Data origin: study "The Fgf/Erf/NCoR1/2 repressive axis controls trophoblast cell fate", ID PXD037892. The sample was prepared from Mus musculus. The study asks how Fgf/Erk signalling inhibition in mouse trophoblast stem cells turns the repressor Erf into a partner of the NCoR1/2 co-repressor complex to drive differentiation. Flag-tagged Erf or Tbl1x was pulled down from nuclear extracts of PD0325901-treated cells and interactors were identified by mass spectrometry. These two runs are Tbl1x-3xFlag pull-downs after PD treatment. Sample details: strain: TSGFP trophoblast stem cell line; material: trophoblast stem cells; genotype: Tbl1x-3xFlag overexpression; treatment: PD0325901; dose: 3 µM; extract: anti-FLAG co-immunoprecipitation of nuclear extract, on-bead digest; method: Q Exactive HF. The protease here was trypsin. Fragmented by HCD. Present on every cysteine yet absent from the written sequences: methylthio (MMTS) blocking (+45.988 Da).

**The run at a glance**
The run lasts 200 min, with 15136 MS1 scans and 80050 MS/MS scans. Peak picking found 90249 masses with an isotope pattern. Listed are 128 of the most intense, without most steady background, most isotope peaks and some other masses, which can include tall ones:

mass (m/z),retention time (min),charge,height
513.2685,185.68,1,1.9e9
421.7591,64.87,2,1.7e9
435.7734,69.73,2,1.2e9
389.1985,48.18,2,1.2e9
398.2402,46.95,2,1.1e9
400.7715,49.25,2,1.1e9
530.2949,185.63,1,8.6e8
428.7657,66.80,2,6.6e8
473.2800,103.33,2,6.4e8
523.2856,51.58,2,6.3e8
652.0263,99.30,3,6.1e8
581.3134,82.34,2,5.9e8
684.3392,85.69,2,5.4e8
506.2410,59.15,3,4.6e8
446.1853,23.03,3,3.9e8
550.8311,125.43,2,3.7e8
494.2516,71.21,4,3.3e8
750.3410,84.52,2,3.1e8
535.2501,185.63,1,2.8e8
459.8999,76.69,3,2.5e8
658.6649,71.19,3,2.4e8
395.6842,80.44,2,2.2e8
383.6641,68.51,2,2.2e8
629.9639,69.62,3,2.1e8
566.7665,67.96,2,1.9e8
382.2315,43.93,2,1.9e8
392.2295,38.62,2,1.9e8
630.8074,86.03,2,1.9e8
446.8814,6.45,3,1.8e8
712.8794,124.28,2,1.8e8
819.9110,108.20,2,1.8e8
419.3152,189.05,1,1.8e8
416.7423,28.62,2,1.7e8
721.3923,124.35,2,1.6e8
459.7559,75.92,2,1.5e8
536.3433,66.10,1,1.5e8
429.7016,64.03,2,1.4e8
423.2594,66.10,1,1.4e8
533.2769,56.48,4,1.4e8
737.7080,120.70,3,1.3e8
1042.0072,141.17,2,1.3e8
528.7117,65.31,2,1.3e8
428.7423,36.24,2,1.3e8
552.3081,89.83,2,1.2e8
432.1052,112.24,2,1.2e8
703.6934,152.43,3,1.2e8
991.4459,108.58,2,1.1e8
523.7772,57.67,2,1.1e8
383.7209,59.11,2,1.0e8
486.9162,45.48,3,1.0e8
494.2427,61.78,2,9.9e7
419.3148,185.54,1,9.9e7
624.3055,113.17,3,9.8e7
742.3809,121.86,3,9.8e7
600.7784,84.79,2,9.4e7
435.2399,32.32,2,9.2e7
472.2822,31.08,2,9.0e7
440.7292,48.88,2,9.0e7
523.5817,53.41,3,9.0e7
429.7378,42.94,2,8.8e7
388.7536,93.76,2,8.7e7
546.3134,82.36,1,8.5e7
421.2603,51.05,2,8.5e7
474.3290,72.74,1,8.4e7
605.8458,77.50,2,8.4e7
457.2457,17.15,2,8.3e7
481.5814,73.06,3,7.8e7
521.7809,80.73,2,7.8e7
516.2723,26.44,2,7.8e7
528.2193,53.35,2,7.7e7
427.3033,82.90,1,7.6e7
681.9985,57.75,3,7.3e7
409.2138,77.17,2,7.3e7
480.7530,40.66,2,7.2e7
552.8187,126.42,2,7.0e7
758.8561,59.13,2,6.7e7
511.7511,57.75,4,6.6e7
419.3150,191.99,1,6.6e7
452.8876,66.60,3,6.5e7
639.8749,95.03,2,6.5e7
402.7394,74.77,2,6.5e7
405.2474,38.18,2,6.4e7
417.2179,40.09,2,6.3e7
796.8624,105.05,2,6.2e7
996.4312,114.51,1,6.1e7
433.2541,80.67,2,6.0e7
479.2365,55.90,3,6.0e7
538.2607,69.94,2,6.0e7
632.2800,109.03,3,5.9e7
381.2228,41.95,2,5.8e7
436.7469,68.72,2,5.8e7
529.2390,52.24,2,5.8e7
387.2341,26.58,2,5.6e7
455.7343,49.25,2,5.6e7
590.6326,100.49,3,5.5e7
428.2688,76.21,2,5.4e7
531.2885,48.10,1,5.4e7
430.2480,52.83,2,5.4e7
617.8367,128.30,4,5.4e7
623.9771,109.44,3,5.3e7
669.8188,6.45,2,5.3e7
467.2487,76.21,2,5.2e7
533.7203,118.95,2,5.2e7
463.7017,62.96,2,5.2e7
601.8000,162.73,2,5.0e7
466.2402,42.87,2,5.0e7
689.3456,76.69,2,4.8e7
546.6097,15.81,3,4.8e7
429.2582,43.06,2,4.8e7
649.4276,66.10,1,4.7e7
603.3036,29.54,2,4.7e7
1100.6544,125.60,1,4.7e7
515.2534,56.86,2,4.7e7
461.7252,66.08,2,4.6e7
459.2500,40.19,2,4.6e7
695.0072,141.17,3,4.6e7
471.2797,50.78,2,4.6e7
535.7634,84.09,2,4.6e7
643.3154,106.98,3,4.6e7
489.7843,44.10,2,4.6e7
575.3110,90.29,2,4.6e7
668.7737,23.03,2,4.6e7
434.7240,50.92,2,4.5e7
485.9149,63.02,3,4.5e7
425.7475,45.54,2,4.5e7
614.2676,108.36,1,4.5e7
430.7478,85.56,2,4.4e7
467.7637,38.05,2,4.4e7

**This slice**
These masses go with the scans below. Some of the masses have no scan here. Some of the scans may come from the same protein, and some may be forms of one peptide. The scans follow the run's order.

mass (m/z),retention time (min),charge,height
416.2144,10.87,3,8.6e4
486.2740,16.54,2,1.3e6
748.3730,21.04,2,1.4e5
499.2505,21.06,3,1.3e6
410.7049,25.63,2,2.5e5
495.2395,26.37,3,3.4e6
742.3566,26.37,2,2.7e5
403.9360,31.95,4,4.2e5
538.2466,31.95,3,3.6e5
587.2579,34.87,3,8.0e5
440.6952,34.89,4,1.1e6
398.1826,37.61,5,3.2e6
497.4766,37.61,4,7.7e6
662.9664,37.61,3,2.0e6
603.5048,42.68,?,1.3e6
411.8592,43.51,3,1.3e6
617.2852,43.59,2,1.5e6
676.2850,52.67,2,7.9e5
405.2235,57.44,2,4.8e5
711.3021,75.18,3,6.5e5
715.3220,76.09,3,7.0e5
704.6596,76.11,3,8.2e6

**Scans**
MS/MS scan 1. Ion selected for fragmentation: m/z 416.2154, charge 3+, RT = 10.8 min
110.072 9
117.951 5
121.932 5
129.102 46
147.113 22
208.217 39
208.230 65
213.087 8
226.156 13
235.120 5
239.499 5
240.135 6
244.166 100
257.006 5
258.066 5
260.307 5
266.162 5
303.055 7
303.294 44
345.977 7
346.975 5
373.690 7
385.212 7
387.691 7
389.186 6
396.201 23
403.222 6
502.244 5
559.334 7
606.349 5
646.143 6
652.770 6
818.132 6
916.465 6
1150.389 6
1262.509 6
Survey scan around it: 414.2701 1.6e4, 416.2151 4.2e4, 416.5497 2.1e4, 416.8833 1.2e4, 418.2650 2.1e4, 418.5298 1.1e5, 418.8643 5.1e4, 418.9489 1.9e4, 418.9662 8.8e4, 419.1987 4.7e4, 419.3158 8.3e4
Annotated peaks: 110.072 is Imm-H, 129.102 is y1-H2O, 147.113 is y1, 226.156 is y2-H2O, 244.166 is y2, 266.162 is b2, 385.212 is b3-H2O, 387.691 is b6-NH3 2+, 389.186 is int(PYQ), 396.201 is b6 2+, 403.222 is b3, 502.244 is b8 2+
Interpretation: KHHPYQPDPK (prob. 90%)
From: E3 SUMO-protein ligase CBX4 (Cbx4, O55187)

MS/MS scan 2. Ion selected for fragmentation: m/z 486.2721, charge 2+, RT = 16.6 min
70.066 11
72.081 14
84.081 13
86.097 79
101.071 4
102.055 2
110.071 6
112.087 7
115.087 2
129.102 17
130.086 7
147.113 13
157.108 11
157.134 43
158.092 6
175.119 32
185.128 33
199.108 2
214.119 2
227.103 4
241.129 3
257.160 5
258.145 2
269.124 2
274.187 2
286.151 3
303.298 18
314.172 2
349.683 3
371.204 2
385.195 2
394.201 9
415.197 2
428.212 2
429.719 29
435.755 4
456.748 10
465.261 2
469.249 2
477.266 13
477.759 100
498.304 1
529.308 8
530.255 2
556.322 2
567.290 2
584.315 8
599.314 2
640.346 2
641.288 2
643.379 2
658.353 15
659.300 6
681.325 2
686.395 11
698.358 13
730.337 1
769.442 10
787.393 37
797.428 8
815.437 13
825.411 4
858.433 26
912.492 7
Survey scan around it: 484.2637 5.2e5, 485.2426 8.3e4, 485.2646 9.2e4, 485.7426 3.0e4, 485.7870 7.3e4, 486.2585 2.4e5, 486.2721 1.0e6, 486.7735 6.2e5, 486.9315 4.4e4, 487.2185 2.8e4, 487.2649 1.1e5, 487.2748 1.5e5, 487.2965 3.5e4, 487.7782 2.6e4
Annotated peaks: 72.081 is Imm-V, 101.071 is Imm-Q, 102.055 is Imm-E, 112.087 is Imm-R-NH3, 157.108 is y1-H2O, 158.092 is y1-NH3, 175.119 is y1, 257.160 is y2-NH3, 269.124 is b2-NH3, 274.187 is y2, 286.151 is b2, 349.683 is b6 2+, 371.204 is y3-NH3, 428.212 is int(EAQV), 477.266 is parent-H2O 2+, 477.759 is parent-NH3 2+, 556.322 is a5, 567.290 is b5-NH3, 584.315 is b5, 681.325 is b6-NH3, 686.395 is y6, 698.358 is b6, 797.428 is b7, 815.437 is y7
Interpretation: REAQVNVR (prob. 98%)
From: Thyroid hormone receptor-associated protein 3 (Thrap3, Q569Z6)

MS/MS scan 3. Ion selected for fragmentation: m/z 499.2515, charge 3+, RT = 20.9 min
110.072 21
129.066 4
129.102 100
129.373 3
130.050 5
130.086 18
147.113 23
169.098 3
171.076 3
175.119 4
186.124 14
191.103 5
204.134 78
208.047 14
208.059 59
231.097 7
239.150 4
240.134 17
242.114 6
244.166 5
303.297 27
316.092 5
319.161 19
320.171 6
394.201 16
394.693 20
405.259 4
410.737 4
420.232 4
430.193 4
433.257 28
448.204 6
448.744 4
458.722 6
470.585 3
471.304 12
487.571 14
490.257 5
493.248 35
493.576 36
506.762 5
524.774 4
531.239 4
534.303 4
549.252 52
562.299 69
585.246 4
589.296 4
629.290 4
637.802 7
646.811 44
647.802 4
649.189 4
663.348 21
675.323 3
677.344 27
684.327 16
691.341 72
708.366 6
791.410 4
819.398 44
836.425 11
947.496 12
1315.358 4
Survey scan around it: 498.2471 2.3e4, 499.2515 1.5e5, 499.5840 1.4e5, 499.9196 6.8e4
Annotated peaks: 129.102 is y1-H2O, 130.086 is y1-NH3, 147.113 is y1, 186.124 is y2-H2O, 204.134 is y2, 231.097 is int(TE), 319.161 is y3, 320.171 is b2, 394.201 is y7-H2O 2+, 394.693 is y7-NH3 2+, 405.259 is a3, 430.193 is y4-H2O, 433.257 is b3, 448.204 is y4, 458.722 is y8-H2O 2+, 493.248 is parent-H2O 3+, 493.576 is parent-NH3 3+, 524.774 is b8 2+, 531.239 is y5-H2O, 534.303 is a4, 549.252 is y5, 562.299 is b4, 589.296 is b9 2+, 637.802 is b10-H2O 2+, 646.811 is b10 2+, 663.348 is a5, 675.323 is b11 2+, 677.344 is y6, 691.341 is b5, 791.410 is a6, 819.398 is b6, 947.496 is b7
Interpretation: RYLEEQKTEN(+0.98)GK (prob. 99%)
From: Thyroid hormone receptor-associated protein 3 (Thrap3, Q569Z6)

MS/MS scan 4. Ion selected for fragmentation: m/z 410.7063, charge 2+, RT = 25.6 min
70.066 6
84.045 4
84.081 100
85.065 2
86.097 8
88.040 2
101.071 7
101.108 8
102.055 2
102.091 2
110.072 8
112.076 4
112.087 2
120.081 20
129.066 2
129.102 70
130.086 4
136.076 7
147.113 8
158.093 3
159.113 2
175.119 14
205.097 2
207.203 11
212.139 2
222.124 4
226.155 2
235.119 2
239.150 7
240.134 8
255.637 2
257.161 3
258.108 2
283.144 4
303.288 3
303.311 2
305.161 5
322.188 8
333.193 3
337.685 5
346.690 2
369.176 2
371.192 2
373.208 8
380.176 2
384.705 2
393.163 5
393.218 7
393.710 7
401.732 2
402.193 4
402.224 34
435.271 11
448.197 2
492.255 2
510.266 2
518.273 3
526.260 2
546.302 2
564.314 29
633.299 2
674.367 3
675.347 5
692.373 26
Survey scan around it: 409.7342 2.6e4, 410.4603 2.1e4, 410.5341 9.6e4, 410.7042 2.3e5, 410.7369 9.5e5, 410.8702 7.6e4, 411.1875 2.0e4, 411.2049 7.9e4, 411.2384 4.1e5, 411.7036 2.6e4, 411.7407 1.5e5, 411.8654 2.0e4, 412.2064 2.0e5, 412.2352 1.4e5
Annotated peaks: 70.066 is Imm-P, 84.045 is Imm-E-H2O, 84.081 is Imm-K-NH3, 101.108 is a1, 102.055 is Imm-E, 129.102 is y1-H2O, 130.086 is y1-NH3, 147.113 is y1, 393.163 is y3, 402.193 is parent-NH3 2+
Interpretation: KAEVPCK (prob. 60%)
From: E3 SUMO-protein ligase CBX4 (Cbx4, O55187), if the peptide is right

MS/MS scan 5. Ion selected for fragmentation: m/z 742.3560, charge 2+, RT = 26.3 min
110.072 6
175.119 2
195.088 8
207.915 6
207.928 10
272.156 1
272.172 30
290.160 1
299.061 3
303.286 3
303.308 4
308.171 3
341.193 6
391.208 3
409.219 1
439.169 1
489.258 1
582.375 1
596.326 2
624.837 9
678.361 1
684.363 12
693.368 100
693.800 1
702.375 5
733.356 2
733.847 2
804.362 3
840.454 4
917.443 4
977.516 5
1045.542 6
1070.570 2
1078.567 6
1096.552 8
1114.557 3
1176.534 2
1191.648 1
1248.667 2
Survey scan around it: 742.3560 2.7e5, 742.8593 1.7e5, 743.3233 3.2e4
Annotated peaks: 110.072 is Imm-H, 175.119 is y1, 195.088 is b2, 272.172 is y2, 290.160 is b3-H2O, 308.171 is b3, 341.193 is y3-H3PO4, 391.208 is b4-H2O, 409.219 is b4, 439.169 is y3, 489.258 is y8-H3PO4 2+, 582.375 is y5-H3PO4, 596.326 is y10-H3PO4 2+, 624.837 is y11-H3PO4 2+, 693.368 is parent-H3PO4 2+, 733.356 is parent-H2O 2+, 733.847 is parent-NH3 2+, 804.362 is b7, 840.454 is y7-H3PO4, 917.443 is b8, 977.516 is y8-H3PO4, 1045.542 is b9, 1078.567 is y9-H3PO4, 1114.557 is b10-H3PO4, 1176.534 is y9, 1191.648 is y10-H3PO4, 1248.667 is y11-H3PO4
Interpretation: HGLTHEELKS(+79.97)PR (prob. 99%)
From: Thyroid hormone receptor-associated protein 3 (Thrap3, Q569Z6)

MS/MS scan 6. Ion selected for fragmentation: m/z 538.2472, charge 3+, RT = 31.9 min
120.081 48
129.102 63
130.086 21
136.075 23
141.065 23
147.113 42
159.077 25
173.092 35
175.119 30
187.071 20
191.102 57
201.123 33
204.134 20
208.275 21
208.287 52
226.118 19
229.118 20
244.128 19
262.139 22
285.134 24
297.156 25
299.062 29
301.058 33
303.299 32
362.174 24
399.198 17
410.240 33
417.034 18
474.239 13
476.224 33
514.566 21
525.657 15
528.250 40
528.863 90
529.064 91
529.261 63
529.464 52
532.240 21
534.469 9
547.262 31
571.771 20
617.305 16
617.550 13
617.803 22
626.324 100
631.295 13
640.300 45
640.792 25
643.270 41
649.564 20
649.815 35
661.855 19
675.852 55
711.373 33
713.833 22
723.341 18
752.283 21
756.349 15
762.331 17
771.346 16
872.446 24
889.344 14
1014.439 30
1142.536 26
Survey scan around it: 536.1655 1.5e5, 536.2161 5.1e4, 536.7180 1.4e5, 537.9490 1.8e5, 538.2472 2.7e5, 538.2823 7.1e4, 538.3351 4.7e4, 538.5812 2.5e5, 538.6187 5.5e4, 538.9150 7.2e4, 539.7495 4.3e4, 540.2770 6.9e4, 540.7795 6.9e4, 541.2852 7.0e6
Annotated peaks: 120.081 is Imm-F, 129.102 is y1-H2O, 130.086 is y1-NH3, 147.113 is y1, 159.077 is a2, 187.071 is b2, 244.128 is y2-H2O, 262.139 is y2, 399.198 is y3, 476.224 is y11 3+, 514.566 is y12 3+, 532.240 is parent-H2O 3+, 571.771 is y9 2+, 631.295 is y10-H2O 2+, 640.300 is y10 2+, 643.270 is y5, 713.833 is y11 2+, 756.349 is y6, 771.346 is y12 2+, 1014.439 is y8, 1142.536 is y9
Interpretation: ADFHKEELDEHDK (prob. 99%)
From: Thyroid hormone receptor-associated protein 3 (Thrap3, Q569Z6)

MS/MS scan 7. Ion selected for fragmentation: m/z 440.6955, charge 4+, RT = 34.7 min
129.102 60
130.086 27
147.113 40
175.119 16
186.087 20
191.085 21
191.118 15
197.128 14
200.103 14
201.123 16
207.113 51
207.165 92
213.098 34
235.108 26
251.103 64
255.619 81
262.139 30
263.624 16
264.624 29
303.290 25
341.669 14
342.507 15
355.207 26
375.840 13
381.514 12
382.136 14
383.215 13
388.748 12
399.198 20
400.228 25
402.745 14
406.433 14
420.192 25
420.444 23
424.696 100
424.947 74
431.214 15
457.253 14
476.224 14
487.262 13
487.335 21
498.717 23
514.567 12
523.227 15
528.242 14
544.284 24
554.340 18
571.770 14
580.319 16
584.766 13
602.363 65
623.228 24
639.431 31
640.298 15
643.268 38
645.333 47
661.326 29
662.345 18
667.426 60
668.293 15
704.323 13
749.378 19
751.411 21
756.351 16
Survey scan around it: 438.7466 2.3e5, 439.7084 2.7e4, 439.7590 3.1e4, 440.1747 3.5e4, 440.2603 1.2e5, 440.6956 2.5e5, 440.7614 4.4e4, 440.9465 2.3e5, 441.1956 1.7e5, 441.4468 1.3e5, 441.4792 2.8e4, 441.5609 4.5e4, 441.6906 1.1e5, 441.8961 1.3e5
Compared with scan 6, the neutral mass is about 147.03 Da heavier. Shared peaks include that scan's y2, y3, y5, y6, y9 2+, y10 2+, y11 3+ and y12 3+.
Annotated peaks: 129.102 is y1-H2O, 130.086 is y1-NH3, 147.113 is y1, 191.085 is a2, 200.103 is y3 2+, 255.619 is y4-H2O 2+, 262.139 is y2, 264.624 is y4 2+, 381.514 is y9 3+, 382.136 is int(DEH), 399.198 is y3, 424.696 is parent-CH4SO 4+, 424.947 is parent-CH4SO 4+ iso1, 476.224 is y11 3+, 498.717 is y8-H2O 2+, 514.567 is y12 3+, 528.242 is y4, 571.770 is y9 2+, 640.298 is y10 2+, 643.268 is y5, 756.351 is y6
Interpretation: M(+15.99)ADFHKEELDEHDK (prob. 99%)
From: Thyroid hormone receptor-associated protein 3 (Thrap3, Q569Z6)

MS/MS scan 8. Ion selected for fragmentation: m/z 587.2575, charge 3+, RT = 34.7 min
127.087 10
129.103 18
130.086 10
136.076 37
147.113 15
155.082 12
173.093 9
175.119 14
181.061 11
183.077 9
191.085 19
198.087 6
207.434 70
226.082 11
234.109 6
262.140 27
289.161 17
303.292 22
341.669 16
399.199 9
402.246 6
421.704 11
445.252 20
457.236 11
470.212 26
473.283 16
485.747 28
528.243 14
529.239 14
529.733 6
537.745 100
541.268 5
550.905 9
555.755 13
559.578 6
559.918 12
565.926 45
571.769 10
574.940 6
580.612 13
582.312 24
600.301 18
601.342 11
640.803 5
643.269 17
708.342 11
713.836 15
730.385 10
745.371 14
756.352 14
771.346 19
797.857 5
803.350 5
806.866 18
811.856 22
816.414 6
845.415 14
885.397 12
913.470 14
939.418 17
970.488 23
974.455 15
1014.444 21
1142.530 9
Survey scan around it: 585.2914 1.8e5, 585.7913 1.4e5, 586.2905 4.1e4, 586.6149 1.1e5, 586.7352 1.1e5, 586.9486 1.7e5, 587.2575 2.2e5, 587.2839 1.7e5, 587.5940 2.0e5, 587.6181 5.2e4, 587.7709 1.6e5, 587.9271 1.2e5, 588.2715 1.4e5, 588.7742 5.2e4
The same neutral mass as scan 7, in a different charge state and at about the same time. The peaks in common include scan 7's y1, y2, y3, y4, y5, y6 and y9 2+.
Annotated peaks: 129.103 is y1-H2O, 130.086 is y1-NH3, 147.113 is y1, 155.082 is b2-CH4SO, 191.085 is a2, 262.140 is y2, 399.199 is y3, 528.243 is y4, 565.926 is parent-CH4SO 3+, 571.769 is y9 2+, 643.269 is y5, 713.836 is y11 2+, 756.352 is y6, 771.346 is y12 2+, 797.857 is y13-H2O 2+, 806.866 is y13 2+, 885.397 is y7, 1014.444 is y8, 1142.530 is y9
Interpretation: M(+15.99)ADFHKEELDEHDK (prob. 99%)
From: Thyroid hormone receptor-associated protein 3 (Thrap3, Q569Z6)
Likely interfering peptide: QNTGSATQGPAYHGVNR, charge 3, m/z 586.62; its peaks: 175.119 is y1, 289.161 is y2, 445.252 is y4, 582.312 is y5, 745.371 is y6, 816.414 is y7, 913.470 is y8, 970.488 is y9

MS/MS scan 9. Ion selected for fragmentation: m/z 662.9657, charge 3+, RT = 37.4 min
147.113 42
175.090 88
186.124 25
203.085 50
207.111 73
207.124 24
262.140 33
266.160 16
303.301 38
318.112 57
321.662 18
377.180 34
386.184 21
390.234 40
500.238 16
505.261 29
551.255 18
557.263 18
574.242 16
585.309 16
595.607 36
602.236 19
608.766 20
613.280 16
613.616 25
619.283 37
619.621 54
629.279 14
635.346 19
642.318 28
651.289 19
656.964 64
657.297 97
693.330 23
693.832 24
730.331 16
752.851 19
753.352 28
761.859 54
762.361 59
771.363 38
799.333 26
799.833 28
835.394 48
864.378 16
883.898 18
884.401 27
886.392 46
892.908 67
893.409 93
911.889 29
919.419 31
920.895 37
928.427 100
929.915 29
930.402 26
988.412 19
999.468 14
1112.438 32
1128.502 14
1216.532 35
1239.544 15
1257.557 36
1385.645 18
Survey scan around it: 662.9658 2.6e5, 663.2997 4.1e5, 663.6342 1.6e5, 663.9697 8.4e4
Annotated peaks: 147.113 is y1, 175.090 is a2, 203.085 is b2, 262.140 is y2, 266.160 is int(HK), 318.112 is b3, 321.662 is y5 2+, 377.180 is y6-H2O 2+, 386.184 is y6 2+, 390.234 is y3, 500.238 is y8 2+, 505.261 is y4, 551.255 is b9 2+, 557.263 is y13 3+, 574.242 is a5, 595.607 is y14 3+, 602.236 is b5, 608.766 is b10 2+, 619.283 is y15 3+, 619.621 is y15 3+ iso1, 629.279 is y10 2+, 642.318 is y5, 656.964 is parent-H2O 3+, 657.297 is parent-NH3 3+, 693.330 is y11 2+, 693.832 is y11 2+ iso1, 730.331 is b6, 752.851 is y12-H2O 2+, 753.352 is y6-H2O, 761.859 is y12 2+, 762.361 is y12 2+ iso1, 771.363 is y6, 799.333 is b13 2+, 799.833 is b13 2+ iso1, 835.394 is y13 2+, 883.898 is y14-H2O 2+, 884.401 is y14-NH3 2+, 886.392 is y7, 892.908 is y14 2+, 893.409 is y14 2+ iso1, 911.889 is b15-H2O 2+, 919.419 is y15-H2O 2+, 920.895 is b15 2+, 928.427 is y15 2+, 988.412 is b8, 999.468 is y8, 1128.502 is y9, 1216.532 is b10, 1239.544 is y10-H2O, 1257.557 is y10, 1385.645 is y11
Interpretation: MADFHKEELDEHDKDK (prob. 99%)
From: Thyroid hormone receptor-associated protein 3 (Thrap3, Q569Z6)

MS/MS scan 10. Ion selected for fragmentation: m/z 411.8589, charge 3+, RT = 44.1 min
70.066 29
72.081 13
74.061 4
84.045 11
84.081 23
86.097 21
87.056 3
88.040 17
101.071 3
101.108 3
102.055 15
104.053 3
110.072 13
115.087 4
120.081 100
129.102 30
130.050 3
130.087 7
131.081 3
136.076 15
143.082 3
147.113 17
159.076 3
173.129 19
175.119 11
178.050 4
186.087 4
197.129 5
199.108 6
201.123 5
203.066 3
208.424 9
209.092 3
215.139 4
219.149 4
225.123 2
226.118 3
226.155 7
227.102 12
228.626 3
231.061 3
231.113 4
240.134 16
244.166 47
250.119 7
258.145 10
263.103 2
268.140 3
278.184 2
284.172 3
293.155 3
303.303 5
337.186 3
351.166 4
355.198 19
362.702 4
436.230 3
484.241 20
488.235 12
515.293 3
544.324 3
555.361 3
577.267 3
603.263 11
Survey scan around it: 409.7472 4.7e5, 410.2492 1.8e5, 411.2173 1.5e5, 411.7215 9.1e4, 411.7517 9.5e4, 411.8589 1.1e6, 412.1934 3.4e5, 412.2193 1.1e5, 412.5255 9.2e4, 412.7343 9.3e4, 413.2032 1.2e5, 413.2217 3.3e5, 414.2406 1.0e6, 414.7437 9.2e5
Annotated peaks: 70.066 is Imm-P, 74.061 is y1 2+, 84.045 is Imm-E-H2O, 84.081 is Imm-K-NH3, 88.040 is Imm-D, 101.108 is a1, 102.055 is Imm-E, 120.081 is Imm-F, 129.102 is y1-H2O, 130.087 is y1-NH3, 147.113 is y1, 199.108 is int(EP-CO), 203.066 is int(DD-CO), 209.092 is int(EP-H2O), 226.155 is y2-H2O, 227.102 is int(EP), 231.061 is int(DD), 240.134 is b2-H2O, 244.166 is y2, 258.145 is b2, 263.103 is int(FD), 337.186 is b3-H2O, 355.198 is b3, 484.241 is b4, 488.235 is y4, 603.263 is y5
Interpretation: KEPEFDDEPK (prob. 99%)
From: Thyroid hormone receptor-associated protein 3 (Thrap3, Q569Z6)

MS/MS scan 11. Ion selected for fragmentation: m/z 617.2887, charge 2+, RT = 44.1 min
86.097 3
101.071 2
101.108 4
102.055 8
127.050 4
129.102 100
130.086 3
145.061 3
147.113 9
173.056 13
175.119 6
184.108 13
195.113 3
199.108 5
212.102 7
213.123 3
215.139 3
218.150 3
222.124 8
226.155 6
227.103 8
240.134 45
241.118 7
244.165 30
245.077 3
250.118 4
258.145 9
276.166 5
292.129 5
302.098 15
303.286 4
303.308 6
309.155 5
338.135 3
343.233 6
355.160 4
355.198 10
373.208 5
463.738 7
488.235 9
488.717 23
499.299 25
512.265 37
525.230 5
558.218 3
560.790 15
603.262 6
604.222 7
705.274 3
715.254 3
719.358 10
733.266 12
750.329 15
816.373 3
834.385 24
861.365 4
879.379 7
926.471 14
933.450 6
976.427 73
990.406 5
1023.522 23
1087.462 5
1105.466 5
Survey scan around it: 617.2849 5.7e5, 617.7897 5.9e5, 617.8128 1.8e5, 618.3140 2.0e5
The same neutral mass as scan 10, in a different charge state and at about the same time. Recurring here: that scan's b2, b3, y1, y2, y4 and y5.
Annotated peaks: 101.108 is a1, 102.055 is Imm-E, 129.102 is y1-H2O, 130.086 is y1-NH3, 147.113 is y1, 226.155 is y2-H2O, 240.134 is b2-H2O, 241.118 is b2-NH3, 244.165 is y2, 258.145 is b2, 355.198 is b3, 373.208 is y3, 488.235 is y4, 488.717 is y8 2+, 603.262 is y5, 604.222 is int(PEFDD), 733.266 is int(PEFDDE), 750.329 is y6, 861.365 is b7, 879.379 is y7, 976.427 is y8, 990.406 is b8, 1087.462 is b9, 1105.466 is y9
Interpretation: KEPEFDDEPK (prob. 90%)
From: Thyroid hormone receptor-associated protein 3 (Thrap3, Q569Z6)

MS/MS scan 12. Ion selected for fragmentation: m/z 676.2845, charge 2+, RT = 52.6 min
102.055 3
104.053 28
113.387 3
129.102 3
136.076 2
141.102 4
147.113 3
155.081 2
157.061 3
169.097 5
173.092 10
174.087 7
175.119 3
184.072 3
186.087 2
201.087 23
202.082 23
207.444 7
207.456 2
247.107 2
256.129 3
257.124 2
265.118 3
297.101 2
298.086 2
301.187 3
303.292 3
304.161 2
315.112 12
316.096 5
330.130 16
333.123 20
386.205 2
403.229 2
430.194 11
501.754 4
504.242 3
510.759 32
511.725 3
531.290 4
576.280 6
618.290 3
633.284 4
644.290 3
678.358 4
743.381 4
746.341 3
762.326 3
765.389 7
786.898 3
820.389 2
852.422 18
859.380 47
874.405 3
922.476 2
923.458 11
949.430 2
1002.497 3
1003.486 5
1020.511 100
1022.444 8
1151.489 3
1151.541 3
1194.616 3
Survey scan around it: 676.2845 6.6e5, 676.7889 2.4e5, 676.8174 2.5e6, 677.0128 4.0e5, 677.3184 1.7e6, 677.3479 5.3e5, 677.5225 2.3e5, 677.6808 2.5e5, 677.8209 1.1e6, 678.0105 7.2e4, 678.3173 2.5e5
Annotated peaks: 102.055 is Imm-E, 136.076 is Imm-Y, 173.092 is a2, 175.119 is y1, 201.087 is b2, 304.161 is y2, 330.130 is b3, 430.194 is y7 2+, 504.242 is y4, 511.725 is y8 2+, 633.284 is y5, 762.326 is y6, 859.380 is y7, 1022.444 is y8, 1151.489 is y9
Interpretation: AEEYPEEAEER (prob. 99%)
From: Thyroid hormone receptor-associated protein 3 (Thrap3, Q569Z6)

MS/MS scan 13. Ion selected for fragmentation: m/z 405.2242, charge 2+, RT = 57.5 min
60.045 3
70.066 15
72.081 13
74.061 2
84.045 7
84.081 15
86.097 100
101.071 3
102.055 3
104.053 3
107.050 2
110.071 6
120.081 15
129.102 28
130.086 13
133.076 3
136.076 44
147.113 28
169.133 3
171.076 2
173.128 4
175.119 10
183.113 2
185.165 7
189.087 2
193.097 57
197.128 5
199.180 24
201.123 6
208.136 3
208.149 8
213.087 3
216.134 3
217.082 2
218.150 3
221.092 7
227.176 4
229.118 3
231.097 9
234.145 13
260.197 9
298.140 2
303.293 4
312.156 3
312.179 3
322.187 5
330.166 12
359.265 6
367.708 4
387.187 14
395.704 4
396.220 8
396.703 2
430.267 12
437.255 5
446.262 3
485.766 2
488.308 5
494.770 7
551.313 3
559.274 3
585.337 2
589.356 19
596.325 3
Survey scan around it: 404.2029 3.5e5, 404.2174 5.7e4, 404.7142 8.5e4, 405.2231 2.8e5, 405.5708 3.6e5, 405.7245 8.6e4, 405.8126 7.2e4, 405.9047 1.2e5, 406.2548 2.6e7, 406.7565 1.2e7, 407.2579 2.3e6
Annotated peaks: 72.081 is Imm-V, 74.061 is Imm-T, 84.045 is Imm-E-H2O, 84.081 is Imm-K-NH3, 86.097 is Imm-L/I, 102.055 is Imm-E, 129.102 is y1-H2O, 130.086 is y1-NH3, 136.076 is Imm-Y, 147.113 is y1, 193.097 is a2, 201.123 is int(EV-CO), 213.087 is int(TE-H2O), 221.092 is b2, 229.118 is int(EV), 231.097 is int(TE), 260.197 is y2, 312.156 is int(TEV-H2O), 330.166 is int(TEV), 359.265 is y3, 367.708 is y6-H2O 2+, 396.220 is parent-H2O 2+, 488.308 is y4, 589.356 is y5
Interpretation: GYTEVLK (prob. 80%)
From: Protein phosphatase 1 regulatory subunit 12A (Ppp1r12a, Q9DBR7), if the peptide is right

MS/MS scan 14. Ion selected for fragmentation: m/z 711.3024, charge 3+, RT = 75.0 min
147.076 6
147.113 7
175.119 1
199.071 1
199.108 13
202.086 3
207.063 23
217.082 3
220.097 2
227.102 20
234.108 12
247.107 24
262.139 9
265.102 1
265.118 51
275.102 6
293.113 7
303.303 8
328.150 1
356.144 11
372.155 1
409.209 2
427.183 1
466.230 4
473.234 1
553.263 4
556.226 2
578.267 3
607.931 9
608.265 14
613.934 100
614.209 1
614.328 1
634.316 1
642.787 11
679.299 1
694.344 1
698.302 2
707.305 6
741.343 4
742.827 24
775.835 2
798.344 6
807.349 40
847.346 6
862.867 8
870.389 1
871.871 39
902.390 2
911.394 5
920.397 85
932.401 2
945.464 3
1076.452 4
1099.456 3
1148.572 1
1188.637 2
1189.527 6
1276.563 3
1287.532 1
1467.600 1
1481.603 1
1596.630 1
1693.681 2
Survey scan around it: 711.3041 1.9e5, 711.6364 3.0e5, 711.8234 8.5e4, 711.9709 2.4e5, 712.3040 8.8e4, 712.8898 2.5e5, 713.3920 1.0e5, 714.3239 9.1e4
Annotated peaks: 147.113 is y1, 199.071 is int(ES-H2O), 199.108 is int(PE-CO), 217.082 is int(ES), 227.102 is int(PE), 262.139 is y2, 265.118 is a2, 275.102 is b2-H2O, 293.113 is b2, 356.144 is int(PEE), 372.155 is b3-H2O, 409.209 is y3, 427.183 is y8-NH3 2+, 466.230 is y4, 553.263 is y5, 556.226 is int(PEEAE), 578.267 is y10 2+, 613.934 is y16 3+, 642.787 is y11 2+, 698.302 is y12-H2O 2+, 707.305 is y12 2+, 741.343 is y7, 742.827 is y13 2+, 798.344 is y14-H2O 2+, 807.349 is y14 2+, 862.867 is y15-H2O 2+, 870.389 is y8, 871.871 is y15 2+, 911.394 is y16-H2O 2+, 920.397 is y16 2+
Interpretation: EYPEEAEEREESTSGFDK (prob. 99%)
From: Thyroid hormone receptor-associated protein 3 (Thrap3, Q569Z6)

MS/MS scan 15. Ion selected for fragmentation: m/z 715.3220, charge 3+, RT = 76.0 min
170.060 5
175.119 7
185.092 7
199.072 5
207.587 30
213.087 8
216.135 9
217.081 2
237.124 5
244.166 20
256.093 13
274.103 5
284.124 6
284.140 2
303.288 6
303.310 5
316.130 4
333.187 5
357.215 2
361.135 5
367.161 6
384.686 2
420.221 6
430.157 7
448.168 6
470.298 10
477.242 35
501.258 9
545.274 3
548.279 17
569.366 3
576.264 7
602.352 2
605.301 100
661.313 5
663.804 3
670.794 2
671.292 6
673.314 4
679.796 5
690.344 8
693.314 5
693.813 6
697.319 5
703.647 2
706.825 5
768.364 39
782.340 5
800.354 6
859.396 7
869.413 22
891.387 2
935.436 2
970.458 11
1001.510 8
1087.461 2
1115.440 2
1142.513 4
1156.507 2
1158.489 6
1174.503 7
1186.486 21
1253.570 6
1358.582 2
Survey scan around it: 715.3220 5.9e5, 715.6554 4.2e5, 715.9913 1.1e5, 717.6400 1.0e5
Annotated peaks: 175.119 is y1, 185.092 is int(PD-CO), 199.072 is int(SE-H2O), 213.087 is int(PD), 216.135 is int(SK), 217.081 is int(SE), 256.093 is b3-H2O, 274.103 is b3, 284.124 is int(PDA), 316.130 is int(PW(+31.99)), 333.187 is y3, 361.135 is b4, 384.686 is y8 2+, 420.221 is y4, 430.157 is b5-H2O, 448.168 is b5, 477.242 is y5, 548.279 is y6, 576.264 is b6, 605.301 is y7, 673.314 is b7, 679.796 is b13-H2O 2+, 768.364 is y8, 869.413 is y9, 891.387 is b8, 970.458 is y10, 1174.503 is b11, 1253.570 is y13, 1358.582 is b13-H2O
Interpretation: GSESSKPW(+31.99)PDATTYGAGSASR (prob. 90%)
From: Thyroid hormone receptor-associated protein 3 (Thrap3, Q569Z6)

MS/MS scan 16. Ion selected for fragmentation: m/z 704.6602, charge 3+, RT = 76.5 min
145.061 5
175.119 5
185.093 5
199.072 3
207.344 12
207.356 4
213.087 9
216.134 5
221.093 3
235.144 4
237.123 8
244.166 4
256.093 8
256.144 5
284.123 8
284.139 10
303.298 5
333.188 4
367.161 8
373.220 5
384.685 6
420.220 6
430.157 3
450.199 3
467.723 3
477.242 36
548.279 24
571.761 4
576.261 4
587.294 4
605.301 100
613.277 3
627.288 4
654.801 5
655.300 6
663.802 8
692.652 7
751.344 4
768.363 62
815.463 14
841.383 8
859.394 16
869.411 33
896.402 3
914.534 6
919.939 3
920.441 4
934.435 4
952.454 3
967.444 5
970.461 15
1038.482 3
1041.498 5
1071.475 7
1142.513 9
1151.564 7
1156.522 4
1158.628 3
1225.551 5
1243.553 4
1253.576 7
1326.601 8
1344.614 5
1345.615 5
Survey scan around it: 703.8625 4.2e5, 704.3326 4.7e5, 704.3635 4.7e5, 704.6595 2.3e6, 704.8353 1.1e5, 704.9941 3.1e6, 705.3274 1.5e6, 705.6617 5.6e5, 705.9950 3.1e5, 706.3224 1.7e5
Compared with scan 15, the neutral mass is about 31.99 Da lighter. The peaks in common include scan 15's y5, y6, y7, y8, y8 2+, y9, y10 and y13. Moved by the same mass: that scan's b8 to 859.394, b11 to 1142.513.
Annotated peaks: 145.061 is b2, 175.119 is y1, 185.093 is int(PD-CO), 213.087 is int(PD), 216.134 is int(SK), 221.093 is int(YG), 256.093 is b3-H2O, 256.144 is int(PW-CO), 284.123 is int(PDA), 284.139 is int(PW), 333.188 is y3, 384.685 is y8 2+, 420.220 is y4, 430.157 is b5-H2O, 477.242 is y5, 548.279 is y6, 571.761 is b11 2+, 576.261 is b6, 587.294 is y7-H2O, 605.301 is y7, 613.277 is b12-H2O 2+, 627.288 is y13 2+, 655.300 is b7-H2O, 663.802 is b13-H2O 2+, 751.344 is y8-NH3, 768.363 is y8, 841.383 is b8-H2O, 859.394 is b8, 869.411 is y9, 919.939 is y18 2+, 920.441 is y18 2+ iso1, 952.454 is y10-H2O, 970.461 is y10, 1041.498 is y11, 1071.475 is b10, 1142.513 is b11, 1156.522 is y12, 1225.551 is b12-H2O, 1243.553 is b12, 1253.576 is y13, 1326.601 is b13-H2O, 1344.614 is b13, 1345.615 is b13 iso1
Interpretation: GSESSKPWPDATTYGAGSASR (prob. 99%)
From: Thyroid hormone receptor-associated protein 3 (Thrap3, Q569Z6)

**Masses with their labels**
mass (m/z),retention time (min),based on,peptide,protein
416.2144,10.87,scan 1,KHHPYQPDPK,Cbx4
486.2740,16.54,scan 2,REAQVNVR,Thrap3
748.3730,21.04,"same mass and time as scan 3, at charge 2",RYLEEQKTEN(+0.98)GK,Thrap3
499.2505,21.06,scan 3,RYLEEQKTEN(+0.98)GK,Thrap3
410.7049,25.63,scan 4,KAEVPCK (uncertain),"Cbx4, if the peptide is right"
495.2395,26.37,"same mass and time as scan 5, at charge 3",HGLTHEELKS(+79.97)PR,Thrap3
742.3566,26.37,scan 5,HGLTHEELKS(+79.97)PR,Thrap3
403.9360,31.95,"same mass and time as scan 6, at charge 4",ADFHKEELDEHDK,Thrap3
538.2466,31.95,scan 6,ADFHKEELDEHDK,Thrap3
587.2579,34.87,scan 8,M(+15.99)ADFHKEELDEHDK,Thrap3
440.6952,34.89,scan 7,M(+15.99)ADFHKEELDEHDK,Thrap3
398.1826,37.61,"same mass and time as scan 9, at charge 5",MADFHKEELDEHDKDK,Thrap3
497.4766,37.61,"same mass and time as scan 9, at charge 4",MADFHKEELDEHDKDK,Thrap3
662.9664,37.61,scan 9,MADFHKEELDEHDKDK,Thrap3
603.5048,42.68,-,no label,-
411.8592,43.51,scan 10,KEPEFDDEPK,Thrap3
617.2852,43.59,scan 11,KEPEFDDEPK,Thrap3
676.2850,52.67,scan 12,AEEYPEEAEER,Thrap3
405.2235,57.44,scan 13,GYTEVLK (uncertain),"Ppp1r12a, if the peptide is right"
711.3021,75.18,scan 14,EYPEEAEEREESTSGFDK,Thrap3
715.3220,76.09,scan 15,GSESSKPW(+31.99)PDATTYGAGSASR,Thrap3
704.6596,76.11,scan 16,GSESSKPWPDATTYGAGSASR,Thrap3

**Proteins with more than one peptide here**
- Scans 2, 3, 5, 6, 7, 8, 9, 10, 11, 12, 14, 15 and 16: 10 peptides of Thyroid hormone receptor-associated protein 3 (Thrap3, Q569Z6). These scans cover residues 216-236, 347-358, 419-434, 439-448, 562-569, 686-697 and 789-808 of its 951 residues.